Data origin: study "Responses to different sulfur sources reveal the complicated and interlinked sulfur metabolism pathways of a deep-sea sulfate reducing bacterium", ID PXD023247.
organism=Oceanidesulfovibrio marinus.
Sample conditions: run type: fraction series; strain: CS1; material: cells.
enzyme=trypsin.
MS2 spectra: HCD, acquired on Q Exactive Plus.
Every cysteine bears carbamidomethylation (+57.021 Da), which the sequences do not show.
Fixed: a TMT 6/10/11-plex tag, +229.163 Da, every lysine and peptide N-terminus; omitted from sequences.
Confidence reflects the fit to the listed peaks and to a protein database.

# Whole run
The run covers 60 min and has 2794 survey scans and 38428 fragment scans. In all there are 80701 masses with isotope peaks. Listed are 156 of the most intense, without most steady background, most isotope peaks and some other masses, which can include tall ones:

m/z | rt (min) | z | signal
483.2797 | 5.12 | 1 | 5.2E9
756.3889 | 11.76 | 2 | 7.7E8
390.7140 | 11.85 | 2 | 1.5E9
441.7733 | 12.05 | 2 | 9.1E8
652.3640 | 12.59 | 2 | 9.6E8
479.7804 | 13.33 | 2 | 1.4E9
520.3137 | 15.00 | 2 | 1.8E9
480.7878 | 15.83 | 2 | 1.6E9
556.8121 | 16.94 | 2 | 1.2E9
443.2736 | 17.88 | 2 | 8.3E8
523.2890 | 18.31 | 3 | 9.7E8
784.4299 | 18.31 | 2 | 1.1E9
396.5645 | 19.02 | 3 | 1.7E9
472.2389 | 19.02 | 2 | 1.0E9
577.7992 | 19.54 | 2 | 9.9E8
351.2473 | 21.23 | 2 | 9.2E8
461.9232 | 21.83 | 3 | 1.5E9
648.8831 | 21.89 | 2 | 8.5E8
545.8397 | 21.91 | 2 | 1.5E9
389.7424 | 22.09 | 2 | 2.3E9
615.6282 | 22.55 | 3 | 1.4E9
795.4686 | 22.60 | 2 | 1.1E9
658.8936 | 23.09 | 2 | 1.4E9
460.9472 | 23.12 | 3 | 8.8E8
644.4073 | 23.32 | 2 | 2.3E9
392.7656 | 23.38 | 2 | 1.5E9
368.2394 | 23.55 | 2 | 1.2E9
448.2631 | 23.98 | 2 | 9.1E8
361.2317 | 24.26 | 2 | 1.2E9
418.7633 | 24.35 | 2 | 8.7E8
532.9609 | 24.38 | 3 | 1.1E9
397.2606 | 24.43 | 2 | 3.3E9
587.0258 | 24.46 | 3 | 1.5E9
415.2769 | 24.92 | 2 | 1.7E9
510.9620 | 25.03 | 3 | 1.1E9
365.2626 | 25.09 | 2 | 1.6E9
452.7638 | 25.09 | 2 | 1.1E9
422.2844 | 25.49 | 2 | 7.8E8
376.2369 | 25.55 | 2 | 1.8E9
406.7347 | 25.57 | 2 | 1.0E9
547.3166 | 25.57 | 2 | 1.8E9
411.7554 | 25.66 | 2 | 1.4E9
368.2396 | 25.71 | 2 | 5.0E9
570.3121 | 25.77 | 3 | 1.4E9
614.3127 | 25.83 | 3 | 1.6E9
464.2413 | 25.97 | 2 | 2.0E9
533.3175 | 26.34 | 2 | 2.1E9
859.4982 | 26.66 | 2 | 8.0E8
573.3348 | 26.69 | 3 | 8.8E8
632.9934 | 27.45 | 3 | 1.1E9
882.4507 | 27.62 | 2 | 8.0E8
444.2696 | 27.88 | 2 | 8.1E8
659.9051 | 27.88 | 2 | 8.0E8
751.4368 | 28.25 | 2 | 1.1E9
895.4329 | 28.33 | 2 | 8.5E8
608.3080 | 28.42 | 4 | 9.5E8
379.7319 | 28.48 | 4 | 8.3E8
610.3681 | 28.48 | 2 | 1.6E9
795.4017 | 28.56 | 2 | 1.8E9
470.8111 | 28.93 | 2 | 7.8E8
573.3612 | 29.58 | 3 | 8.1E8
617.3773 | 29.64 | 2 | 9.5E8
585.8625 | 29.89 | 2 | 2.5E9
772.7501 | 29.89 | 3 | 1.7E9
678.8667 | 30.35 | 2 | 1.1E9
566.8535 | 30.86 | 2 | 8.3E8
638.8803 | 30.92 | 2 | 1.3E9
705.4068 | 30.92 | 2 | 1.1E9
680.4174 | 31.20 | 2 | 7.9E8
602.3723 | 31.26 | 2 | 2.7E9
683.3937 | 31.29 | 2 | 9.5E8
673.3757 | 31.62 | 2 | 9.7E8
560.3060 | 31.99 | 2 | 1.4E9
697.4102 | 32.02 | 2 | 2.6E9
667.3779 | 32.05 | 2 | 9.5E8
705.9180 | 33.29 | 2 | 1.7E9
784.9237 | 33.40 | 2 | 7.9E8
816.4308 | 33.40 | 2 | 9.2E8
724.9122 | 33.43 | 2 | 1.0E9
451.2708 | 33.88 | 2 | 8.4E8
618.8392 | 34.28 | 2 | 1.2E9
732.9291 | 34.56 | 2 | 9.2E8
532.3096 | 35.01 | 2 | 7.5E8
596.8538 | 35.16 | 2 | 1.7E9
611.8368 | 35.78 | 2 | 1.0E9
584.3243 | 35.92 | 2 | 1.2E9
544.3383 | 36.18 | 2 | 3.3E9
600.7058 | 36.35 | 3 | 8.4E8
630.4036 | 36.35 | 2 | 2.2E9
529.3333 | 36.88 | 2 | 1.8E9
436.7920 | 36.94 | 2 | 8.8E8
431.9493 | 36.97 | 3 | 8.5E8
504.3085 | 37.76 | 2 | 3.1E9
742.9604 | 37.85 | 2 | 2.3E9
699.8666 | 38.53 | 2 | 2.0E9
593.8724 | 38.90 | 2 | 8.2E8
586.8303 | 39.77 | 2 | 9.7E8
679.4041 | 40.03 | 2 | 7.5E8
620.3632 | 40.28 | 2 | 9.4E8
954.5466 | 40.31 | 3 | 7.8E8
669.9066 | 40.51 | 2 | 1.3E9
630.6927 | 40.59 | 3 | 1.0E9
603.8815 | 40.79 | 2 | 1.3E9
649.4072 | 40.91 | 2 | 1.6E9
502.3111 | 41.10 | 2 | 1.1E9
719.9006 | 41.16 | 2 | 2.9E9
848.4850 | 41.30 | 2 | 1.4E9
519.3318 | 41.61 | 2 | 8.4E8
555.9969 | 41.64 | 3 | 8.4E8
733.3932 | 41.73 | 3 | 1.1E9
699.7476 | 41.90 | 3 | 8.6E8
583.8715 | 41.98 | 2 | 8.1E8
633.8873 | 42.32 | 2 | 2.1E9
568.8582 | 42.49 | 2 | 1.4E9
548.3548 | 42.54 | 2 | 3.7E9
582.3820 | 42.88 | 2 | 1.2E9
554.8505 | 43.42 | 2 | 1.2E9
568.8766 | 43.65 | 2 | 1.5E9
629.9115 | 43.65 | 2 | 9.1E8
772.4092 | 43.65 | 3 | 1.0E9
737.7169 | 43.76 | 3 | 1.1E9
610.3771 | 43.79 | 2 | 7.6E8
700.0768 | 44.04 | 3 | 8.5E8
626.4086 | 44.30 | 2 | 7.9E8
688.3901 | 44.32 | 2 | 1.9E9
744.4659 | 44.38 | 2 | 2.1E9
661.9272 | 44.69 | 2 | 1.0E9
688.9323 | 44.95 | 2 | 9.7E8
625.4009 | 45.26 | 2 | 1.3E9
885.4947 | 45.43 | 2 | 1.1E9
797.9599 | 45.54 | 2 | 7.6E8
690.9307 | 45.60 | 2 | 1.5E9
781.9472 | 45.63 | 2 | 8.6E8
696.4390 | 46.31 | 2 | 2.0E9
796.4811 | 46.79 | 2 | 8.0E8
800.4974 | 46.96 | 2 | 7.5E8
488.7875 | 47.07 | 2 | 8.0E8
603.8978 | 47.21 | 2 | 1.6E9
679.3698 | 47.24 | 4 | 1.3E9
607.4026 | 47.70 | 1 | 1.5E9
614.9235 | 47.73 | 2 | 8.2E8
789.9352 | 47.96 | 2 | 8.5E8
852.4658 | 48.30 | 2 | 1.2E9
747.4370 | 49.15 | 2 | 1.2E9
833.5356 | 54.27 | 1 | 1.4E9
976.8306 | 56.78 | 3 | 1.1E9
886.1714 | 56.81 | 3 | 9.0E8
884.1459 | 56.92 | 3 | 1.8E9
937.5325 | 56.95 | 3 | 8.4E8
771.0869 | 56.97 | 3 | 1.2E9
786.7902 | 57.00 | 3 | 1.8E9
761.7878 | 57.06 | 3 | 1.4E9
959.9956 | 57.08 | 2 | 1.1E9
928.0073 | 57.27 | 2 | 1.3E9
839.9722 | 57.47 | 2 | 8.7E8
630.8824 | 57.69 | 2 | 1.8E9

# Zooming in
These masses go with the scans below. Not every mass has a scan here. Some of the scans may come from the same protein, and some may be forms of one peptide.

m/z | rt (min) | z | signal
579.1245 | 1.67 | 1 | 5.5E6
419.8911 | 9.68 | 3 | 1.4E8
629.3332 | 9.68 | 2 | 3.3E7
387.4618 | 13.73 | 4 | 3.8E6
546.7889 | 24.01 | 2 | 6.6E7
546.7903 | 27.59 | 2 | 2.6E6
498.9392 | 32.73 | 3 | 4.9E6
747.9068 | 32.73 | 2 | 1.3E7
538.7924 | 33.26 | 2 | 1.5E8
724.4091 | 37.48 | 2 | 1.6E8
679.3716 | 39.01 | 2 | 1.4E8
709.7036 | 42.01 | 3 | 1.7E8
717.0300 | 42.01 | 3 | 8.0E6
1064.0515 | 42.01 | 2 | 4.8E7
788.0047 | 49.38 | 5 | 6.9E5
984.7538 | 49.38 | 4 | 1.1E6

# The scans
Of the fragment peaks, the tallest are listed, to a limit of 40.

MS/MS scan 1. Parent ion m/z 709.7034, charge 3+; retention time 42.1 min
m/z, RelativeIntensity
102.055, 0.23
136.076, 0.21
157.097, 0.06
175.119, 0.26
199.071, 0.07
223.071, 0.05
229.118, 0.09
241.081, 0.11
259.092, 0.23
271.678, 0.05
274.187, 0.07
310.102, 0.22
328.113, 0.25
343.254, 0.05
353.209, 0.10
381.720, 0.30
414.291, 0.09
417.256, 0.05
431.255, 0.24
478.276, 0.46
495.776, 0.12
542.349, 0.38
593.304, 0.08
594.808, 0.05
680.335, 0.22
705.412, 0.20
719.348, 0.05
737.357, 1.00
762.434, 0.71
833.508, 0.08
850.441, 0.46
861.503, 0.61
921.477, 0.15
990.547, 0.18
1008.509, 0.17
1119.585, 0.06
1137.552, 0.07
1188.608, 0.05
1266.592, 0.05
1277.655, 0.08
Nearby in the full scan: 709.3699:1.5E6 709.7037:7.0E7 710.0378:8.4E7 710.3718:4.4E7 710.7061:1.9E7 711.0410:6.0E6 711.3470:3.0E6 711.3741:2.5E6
Labelled peaks: 175.119 y1, 274.187 y2, 478.276 y4, 593.304 y5, 680.335 y6, 737.357 y7, 850.441 y8, 921.477 y9, 1008.509 y10, 1137.552 y11, 1266.592 y12, 343.254 b1, 414.291 b2, 542.349 b3, 705.412 b4, 762.434 b5, 861.503 b6, 990.547 b7, 1119.585 b8, 1277.655 b10, 719.348 y7-H2O, 1188.608 b9-H2O, 833.508 a6, 157.097 GV internal, 229.118 VE internal, 241.081 EE-H2O internal, 259.092 EE internal, 102.055 immonium E, 136.076 immonium Y
Top candidate: LAQYGVEESAIGSDGFVR, 0.99
From: Lipoprotein (DQK91_13625, A0A6P1ZEJ6)

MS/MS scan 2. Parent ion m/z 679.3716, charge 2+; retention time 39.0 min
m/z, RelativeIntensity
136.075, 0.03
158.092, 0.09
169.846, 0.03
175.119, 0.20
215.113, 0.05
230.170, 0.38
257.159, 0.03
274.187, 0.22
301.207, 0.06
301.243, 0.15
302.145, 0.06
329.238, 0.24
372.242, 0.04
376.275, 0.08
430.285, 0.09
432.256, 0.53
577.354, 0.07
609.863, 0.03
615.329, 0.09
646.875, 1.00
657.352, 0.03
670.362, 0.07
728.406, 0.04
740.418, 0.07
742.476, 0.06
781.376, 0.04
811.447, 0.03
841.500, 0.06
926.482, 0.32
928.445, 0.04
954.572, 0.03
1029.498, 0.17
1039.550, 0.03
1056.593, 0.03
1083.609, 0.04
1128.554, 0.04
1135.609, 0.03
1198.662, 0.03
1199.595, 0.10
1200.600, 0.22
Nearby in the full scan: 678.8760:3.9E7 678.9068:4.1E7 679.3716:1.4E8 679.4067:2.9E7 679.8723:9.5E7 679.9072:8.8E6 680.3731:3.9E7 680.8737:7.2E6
Labelled peaks: 175.119 y1, 432.256 y4, 781.376 y7, 928.445 y8, 1029.498 y9, 329.238 b1, 430.285 b2, 577.354 b3, 740.418 b4, 811.447 b5, 926.482 b6, 158.092 y1-NH3, 215.113 y2-NH3, 302.145 y3-NH3, 301.243 a1, 670.362 precursor-H2O++, 136.075 immonium Y, 230.170 cleaved tag
Top candidate: VTFYADLSGR, 0.99
From: Lipoprotein (DQK91_13625, A0A6P1ZEJ6)

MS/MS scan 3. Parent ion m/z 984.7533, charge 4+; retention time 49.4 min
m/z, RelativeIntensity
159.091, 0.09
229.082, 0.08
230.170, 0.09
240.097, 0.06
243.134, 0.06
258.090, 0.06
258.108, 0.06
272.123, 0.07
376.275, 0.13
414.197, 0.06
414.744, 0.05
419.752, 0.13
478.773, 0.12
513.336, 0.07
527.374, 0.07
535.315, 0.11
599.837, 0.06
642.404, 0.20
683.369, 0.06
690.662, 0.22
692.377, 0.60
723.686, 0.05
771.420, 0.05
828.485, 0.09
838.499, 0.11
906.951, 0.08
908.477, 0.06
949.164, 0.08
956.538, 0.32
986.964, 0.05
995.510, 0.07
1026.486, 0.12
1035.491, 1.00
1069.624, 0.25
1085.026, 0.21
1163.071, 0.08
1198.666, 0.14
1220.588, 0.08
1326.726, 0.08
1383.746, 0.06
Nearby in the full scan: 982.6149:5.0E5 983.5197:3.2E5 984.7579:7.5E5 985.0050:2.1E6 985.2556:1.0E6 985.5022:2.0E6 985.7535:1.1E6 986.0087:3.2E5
Labelled peaks: 376.275 y1, 513.336 y2, 771.420 y4, 908.477 y5, 995.510 y6, 906.951 y15++, 986.964 y16++, 1035.491 y17++, 690.662 y17+++, 1085.026 y18++, 723.686 y18+++, 1163.071 y20++, 1220.588 y21++, 527.374 b3, 642.404 b4, 828.485 b5, 956.538 b6, 1069.624 b7, 1198.666 b8, 1326.726 b9, 1383.746 b10, 1026.486 y17-H2O++, 240.097 EQ-H2O internal, 243.134 IE internal, 258.090 PC internal, 258.108 EQ internal, 272.123 N[Deamidated]GV internal, 414.197 QGIN[Deamidated] internal, 159.091 immonium W, 230.170 cleaved tag
Top candidate: ALLDWQIEQGIN[Deamidated]GVVPCGTTGESATLSHEEHK, 0.90
From: 4-hydroxy-tetrahydrodipicolinate synthase (dapA, A0A6P1ZDE2)

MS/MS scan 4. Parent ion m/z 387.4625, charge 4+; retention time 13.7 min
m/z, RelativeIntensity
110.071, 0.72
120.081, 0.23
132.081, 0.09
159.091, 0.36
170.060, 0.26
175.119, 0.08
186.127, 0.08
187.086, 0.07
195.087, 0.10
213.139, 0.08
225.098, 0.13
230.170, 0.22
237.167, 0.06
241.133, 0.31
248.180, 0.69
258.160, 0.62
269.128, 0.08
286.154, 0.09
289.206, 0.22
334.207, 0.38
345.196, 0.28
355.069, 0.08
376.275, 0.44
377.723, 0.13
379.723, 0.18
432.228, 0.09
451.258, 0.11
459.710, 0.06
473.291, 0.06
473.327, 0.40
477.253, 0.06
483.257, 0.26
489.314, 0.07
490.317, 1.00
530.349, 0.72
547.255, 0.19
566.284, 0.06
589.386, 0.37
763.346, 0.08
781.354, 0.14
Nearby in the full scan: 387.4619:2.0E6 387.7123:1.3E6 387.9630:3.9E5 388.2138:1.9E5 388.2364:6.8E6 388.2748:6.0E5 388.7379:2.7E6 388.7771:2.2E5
Labelled peaks: 376.275 y1, 473.327 y2, 237.167 y2++, 530.349 y3, 334.207 y4++, 377.723 y5++, 451.258 y6++, 566.284 y8++, 110.071 immonium H, 120.081 immonium F, 230.170 cleaved tag
Top candidate: VSDDFSHGPK, 0.99
From: Lipoprotein (DQK91_13625, A0A6P1ZEJ6)

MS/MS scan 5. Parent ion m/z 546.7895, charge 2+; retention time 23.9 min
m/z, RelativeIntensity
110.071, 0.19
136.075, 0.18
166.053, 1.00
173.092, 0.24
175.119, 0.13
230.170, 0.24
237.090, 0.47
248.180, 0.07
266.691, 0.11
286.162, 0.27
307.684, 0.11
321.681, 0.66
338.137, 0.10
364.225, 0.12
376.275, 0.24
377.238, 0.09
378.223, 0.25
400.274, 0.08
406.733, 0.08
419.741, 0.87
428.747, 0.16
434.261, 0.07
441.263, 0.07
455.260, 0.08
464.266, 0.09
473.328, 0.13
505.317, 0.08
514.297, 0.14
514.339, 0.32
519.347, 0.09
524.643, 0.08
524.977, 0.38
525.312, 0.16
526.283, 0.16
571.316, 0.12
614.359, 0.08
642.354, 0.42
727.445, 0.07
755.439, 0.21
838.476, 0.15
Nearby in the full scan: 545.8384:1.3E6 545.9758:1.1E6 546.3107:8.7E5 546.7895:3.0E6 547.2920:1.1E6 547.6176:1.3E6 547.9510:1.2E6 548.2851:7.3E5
Labelled peaks: 166.053 y1, 237.090 y2, 338.137 y3, 377.238 b1, 514.297 b2, 571.316 b3, 642.354 b4, 321.681 b4++, 755.439 b5, 378.223 b5++, 428.747 b6++, 464.266 b7++, 173.092 y2-CH4SO, 838.476 b6-H2O, 419.741 b6-H2O++, 455.260 b7-H2O++, 614.359 a4, 727.445 a5, 110.071 immonium H, 230.170 cleaved tag
Top candidate: FHGALTAM[Oxidation], 0.99
From: 4-hydroxy-tetrahydrodipicolinate synthase (dapA, A0A6P1ZDE2)

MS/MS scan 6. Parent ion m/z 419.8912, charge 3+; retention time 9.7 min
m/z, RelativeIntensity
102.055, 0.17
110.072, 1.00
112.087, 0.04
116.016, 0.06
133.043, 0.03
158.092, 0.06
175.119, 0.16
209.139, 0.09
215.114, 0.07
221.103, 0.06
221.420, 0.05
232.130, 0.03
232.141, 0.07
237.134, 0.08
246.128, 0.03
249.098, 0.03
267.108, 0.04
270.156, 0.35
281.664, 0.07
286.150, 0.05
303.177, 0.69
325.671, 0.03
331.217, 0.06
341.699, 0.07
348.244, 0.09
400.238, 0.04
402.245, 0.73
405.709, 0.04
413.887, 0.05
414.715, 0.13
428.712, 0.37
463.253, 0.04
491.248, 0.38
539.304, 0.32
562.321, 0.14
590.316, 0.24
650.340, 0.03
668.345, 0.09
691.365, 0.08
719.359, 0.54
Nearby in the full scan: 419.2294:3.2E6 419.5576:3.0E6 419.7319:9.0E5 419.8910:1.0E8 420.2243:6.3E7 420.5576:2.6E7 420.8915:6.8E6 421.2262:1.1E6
Labelled peaks: 175.119 y1, 232.141 y2, 303.177 y3, 402.245 y4, 539.304 y5, 270.156 y5++, 668.345 y6, 331.217 b1, 491.248 b2, 590.316 b3, 719.359 b4, 428.712 b5++, 158.092 y1-NH3, 215.114 y2-NH3, 286.150 y3-NH3, 650.340 y6-H2O, 325.671 y6-H2O++, 463.253 a2, 562.321 a3, 691.365 a4, 413.887 precursor-H2O+++, 209.139 HV-CO internal, 237.134 HV internal, 249.098 EH-H2O internal, 267.108 EH internal, 102.055 immonium E, 110.072 immonium H, 112.087 immonium R-NH3, 133.043 immonium C(cam)
Top candidate: TCVEHVAGR, 0.99
From: 4-hydroxy-tetrahydrodipicolinate synthase (dapA, A0A6P1ZDE2)

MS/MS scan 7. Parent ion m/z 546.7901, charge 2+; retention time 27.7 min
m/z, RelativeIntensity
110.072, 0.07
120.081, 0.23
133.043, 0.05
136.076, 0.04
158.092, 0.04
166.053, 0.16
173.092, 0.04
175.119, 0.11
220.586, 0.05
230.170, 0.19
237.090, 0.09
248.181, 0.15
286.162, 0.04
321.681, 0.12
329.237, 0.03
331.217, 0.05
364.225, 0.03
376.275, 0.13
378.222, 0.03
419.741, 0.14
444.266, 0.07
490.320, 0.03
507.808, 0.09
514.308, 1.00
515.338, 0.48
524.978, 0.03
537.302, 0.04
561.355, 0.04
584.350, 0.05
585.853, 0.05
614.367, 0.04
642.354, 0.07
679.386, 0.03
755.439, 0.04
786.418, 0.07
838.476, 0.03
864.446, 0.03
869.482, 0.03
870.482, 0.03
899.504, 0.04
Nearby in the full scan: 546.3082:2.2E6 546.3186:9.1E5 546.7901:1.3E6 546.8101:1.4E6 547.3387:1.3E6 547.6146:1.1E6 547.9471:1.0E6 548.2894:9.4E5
The same precursor as scan 5, but 4 min later. The peaks in common include that scan's b4, b4++, b5, b5++, y1 and y2.
Labelled peaks: 166.053 y1, 237.090 y2, 642.354 b4, 321.681 b4++, 755.439 b5, 378.222 b5++, 173.092 y2-CH4SO, 838.476 b6-H2O, 419.741 b6-H2O++, 110.072 immonium H, 120.081 immonium F, 230.170 cleaved tag
Top candidate: FHGALTAM[Oxidation], 0.99
From: 4-hydroxy-tetrahydrodipicolinate synthase (dapA, A0A6P1ZDE2)

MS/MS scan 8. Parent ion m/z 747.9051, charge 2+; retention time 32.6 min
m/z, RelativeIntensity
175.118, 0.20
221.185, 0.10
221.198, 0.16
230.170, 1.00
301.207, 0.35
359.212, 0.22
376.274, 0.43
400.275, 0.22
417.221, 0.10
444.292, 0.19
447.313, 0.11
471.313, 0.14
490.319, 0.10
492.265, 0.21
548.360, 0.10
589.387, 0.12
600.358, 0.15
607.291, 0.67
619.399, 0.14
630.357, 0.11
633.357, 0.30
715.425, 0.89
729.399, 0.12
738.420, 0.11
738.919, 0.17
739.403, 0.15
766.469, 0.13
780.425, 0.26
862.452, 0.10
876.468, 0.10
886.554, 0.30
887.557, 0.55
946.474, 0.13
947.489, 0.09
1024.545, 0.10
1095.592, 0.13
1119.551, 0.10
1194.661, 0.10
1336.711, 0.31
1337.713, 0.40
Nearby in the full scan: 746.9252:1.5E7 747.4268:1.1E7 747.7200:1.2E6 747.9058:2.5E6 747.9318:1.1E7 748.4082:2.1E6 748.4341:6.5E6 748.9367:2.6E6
Labelled peaks: 376.274 y1, 633.357 y3, 780.425 y4, 359.212 b1, 600.358 b3, 862.452 b5, 230.170 cleaved tag
Top candidate: ELQDFPCK, 0.98
From: Lipoprotein (DQK91_13625, A0A6P1ZEJ6)

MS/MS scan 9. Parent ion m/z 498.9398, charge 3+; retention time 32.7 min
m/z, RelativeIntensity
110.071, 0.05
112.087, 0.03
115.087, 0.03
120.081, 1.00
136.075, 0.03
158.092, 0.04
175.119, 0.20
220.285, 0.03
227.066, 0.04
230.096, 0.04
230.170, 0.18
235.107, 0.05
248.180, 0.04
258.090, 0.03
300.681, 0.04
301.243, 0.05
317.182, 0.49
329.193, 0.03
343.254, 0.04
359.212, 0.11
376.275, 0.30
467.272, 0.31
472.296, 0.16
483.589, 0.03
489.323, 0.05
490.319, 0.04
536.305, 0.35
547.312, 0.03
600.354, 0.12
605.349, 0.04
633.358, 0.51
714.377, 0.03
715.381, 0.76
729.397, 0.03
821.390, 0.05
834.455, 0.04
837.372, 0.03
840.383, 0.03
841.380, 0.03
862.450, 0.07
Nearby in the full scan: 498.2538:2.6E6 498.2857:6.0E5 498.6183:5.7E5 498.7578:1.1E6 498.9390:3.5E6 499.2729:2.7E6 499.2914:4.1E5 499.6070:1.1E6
The same neutral mass as scan 8, at another charge and at about the same time. The peaks in common include scan 8's b1, b3, b5, y1 and y3.
Labelled peaks: 376.275 y1, 536.305 y2, 633.358 y3, 317.182 y3++, 359.212 b1, 472.296 b2, 600.354 b3, 715.381 b4, 862.450 b5, 834.455 a5, 230.096 PC-CO internal, 258.090 PC internal, 120.081 immonium F, 230.170 cleaved tag
Top candidate: ELQDFPCK, 0.99
From: Lipoprotein (DQK91_13625, A0A6P1ZEJ6)

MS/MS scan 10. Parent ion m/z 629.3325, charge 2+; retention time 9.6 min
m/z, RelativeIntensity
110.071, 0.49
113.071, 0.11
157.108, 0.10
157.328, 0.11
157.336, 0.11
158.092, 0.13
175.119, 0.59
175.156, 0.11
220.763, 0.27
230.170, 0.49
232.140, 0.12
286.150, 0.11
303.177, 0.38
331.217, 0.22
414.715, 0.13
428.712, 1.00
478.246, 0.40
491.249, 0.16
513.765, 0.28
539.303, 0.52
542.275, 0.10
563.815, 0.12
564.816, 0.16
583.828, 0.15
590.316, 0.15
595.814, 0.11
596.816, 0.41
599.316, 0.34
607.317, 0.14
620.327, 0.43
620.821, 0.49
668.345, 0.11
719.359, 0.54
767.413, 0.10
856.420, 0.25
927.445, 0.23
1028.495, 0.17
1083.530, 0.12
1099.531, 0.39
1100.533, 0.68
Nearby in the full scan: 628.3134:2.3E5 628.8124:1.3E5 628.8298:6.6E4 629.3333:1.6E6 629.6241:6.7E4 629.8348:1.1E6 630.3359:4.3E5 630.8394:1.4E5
Same neutral mass as scan 6, in a different charge state and at about the same time. The peaks in common include that scan's b3, b4, b5++, y1, y2, y3, y5 and y6.
Labelled peaks: 175.119 y1, 232.140 y2, 303.177 y3, 539.303 y5, 668.345 y6, 767.413 y7, 927.445 y8, 331.217 b1, 491.249 b2, 590.316 b3, 719.359 b4, 856.420 b5, 428.712 b5++, 478.246 b6++, 513.765 b7++, 542.275 b8++, 157.108 y1-H2O, 158.092 y1-NH3, 286.150 y3-NH3, 620.327 precursor-H2O++, 620.821 precursor-NH3++, 110.071 immonium H, 230.170 cleaved tag
Top candidate: TCVEHVAGR, 0.99
From: 4-hydroxy-tetrahydrodipicolinate synthase (dapA, A0A6P1ZDE2)

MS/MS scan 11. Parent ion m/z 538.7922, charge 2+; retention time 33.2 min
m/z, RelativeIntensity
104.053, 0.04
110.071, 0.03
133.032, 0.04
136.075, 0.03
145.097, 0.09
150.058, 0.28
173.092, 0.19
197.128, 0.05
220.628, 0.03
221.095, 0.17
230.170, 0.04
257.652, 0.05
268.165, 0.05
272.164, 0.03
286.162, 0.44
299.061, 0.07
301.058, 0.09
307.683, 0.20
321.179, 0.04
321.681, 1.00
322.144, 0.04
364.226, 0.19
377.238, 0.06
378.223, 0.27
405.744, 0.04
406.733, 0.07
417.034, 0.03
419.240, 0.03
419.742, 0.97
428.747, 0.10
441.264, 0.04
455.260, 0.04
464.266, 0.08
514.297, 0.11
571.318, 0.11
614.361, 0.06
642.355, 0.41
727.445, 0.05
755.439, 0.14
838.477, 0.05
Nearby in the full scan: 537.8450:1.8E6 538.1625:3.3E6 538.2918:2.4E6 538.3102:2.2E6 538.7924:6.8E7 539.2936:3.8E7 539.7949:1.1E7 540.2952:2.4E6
Compared with scan 5, the neutral mass is about 15.99 Da lighter. The peaks in common include scan 5's b2, b3, b4, b4++, b5, b5++, b6++ and b7++. Shifted by that mass: that scan's y1 to 150.058, y2 to 221.095, y3 to 322.144.
Labelled peaks: 150.058 y1, 221.095 y2, 322.144 y3, 377.238 b1, 514.297 b2, 571.318 b3, 642.355 b4, 321.681 b4++, 755.439 b5, 378.223 b5++, 428.747 b6++, 464.266 b7++, 838.477 b6-H2O, 419.742 b6-H2O++, 455.260 b7-H2O++, 614.361 a4, 727.445 a5, 145.097 TA-CO internal, 173.092 TA internal, 104.053 immonium M, 110.071 immonium H, 230.170 cleaved tag
Top candidate: FHGALTAM, 0.99
From: 4-hydroxy-tetrahydrodipicolinate synthase (dapA, A0A6P1ZDE2)

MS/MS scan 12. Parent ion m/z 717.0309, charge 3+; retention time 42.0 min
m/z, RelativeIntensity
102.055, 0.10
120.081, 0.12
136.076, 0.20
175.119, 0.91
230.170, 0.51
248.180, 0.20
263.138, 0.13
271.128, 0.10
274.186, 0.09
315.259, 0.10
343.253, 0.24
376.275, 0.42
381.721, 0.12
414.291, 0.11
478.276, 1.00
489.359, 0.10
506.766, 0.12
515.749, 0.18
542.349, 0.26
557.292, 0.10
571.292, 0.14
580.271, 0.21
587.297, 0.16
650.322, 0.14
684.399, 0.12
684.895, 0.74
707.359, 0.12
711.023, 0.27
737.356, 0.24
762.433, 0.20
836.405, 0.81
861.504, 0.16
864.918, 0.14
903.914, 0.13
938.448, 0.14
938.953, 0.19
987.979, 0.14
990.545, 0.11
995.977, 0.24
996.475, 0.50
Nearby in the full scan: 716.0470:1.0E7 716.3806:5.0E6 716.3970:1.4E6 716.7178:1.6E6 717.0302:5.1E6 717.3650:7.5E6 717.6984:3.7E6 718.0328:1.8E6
Compared with scan 1, this peptide measures about 21.98 Da heavier. Recurring here: that scan's b3, b5, b6, b7, y1, y2, y4 and y7.
Labelled peaks: 175.119 y1, 274.186 y2, 478.276 y4, 737.356 y7, 580.271 y11++, 903.914 y17++, 343.253 b1, 414.291 b2, 542.349 b3, 762.433 b5, 861.504 b6, 990.545 b7, 315.259 a1, 711.023 precursor-H2O+++, 102.055 immonium E, 120.081 immonium F, 136.076 immonium Y, 230.170 cleaved tag
Top candidate: LAQYGVEESAIGSDGFVR plus a sodium ion in place of a proton (+21.982 Da), site not determined, 0.90
From: Lipoprotein (DQK91_13625, A0A6P1ZEJ6)

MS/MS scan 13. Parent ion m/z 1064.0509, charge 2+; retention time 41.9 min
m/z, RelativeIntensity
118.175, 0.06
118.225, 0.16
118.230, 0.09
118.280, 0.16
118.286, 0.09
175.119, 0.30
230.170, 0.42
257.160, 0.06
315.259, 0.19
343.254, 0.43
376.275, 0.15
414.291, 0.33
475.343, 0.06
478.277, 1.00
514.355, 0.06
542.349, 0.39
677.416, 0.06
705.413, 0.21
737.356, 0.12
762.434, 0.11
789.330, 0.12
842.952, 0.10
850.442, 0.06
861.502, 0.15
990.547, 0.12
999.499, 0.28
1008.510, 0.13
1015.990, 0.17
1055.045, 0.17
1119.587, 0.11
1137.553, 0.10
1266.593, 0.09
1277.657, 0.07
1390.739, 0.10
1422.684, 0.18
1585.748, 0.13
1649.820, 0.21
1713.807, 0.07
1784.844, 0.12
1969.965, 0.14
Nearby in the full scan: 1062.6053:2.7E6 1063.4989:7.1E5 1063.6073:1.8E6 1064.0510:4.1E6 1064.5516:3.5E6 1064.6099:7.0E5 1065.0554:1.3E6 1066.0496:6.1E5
Same neutral mass as scan 1, at another charge and at about the same time. Shared peaks include that scan's b10, y1, y4, y7, y8, y10, y11 and y12.
Labelled peaks: 175.119 y1, 478.277 y4, 737.356 y7, 850.442 y8, 1008.510 y10, 1137.553 y11, 1266.593 y12, 1422.684 y14, 1585.748 y15, 1713.807 y16, 1784.844 y17, 343.254 b1, 414.291 b2, 542.349 b3, 705.413 b4, 762.434 b5, 861.502 b6, 990.547 b7, 1119.587 b8, 1277.657 b10, 1390.739 b11, 1649.820 b14, 257.160 y2-NH3, 315.259 a1, 514.355 a3, 677.416 a4, 1055.045 precursor-H2O++, 230.170 cleaved tag
Top candidate: LAQYGVEESAIGSDGFVR, 0.99
From: Lipoprotein (DQK91_13625, A0A6P1ZEJ6)

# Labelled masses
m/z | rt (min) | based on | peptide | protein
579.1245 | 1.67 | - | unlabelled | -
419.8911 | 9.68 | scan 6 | TCVEHVAGR | dapA
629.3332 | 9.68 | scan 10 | TCVEHVAGR | dapA
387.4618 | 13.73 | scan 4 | VSDDFSHGPK | Lipoprotein (A0A6P1ZEJ6)
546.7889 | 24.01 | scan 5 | FHGALTAM[Oxidation] | dapA
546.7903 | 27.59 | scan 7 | FHGALTAM[Oxidation] | dapA
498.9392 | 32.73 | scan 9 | ELQDFPCK | Lipoprotein (A0A6P1ZEJ6)
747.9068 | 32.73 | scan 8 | ELQDFPCK | Lipoprotein (A0A6P1ZEJ6)
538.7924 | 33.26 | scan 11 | FHGALTAM | dapA
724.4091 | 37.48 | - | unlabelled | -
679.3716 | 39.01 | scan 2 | VTFYADLSGR | Lipoprotein (A0A6P1ZEJ6)
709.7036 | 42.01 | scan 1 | LAQYGVEESAIGSDGFVR | Lipoprotein (A0A6P1ZEJ6)
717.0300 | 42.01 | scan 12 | LAQYGVEESAIGSDGFVR with a sodium ion in place of a proton (+21.982 Da) (unlocalised) | Lipoprotein (A0A6P1ZEJ6)
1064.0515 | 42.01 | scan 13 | LAQYGVEESAIGSDGFVR | Lipoprotein (A0A6P1ZEJ6)
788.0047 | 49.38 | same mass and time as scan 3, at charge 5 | ALLDWQIEQGIN[Deamidated]GVVPCGTTGESATLSHEEHK | dapA
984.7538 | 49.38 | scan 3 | ALLDWQIEQGIN[Deamidated]GVVPCGTTGESATLSHEEHK | dapA

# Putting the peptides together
- Scans 1, 2, 4, 8, 9, 12 and 13: 4 peptides of Lipoprotein (DQK91_13625, A0A6P1ZEJ6). These scans cover residues 55-64, 134-159 and 188-197 of its 214 residues.
- Scans 3, 5, 6, 7, 10 and 11: 3 peptides of 4-hydroxy-tetrahydrodipicolinate synthase (dapA, A0A6P1ZDE2). These scans cover residues 3-10, 26-57 and 62-70 of its 292 residues.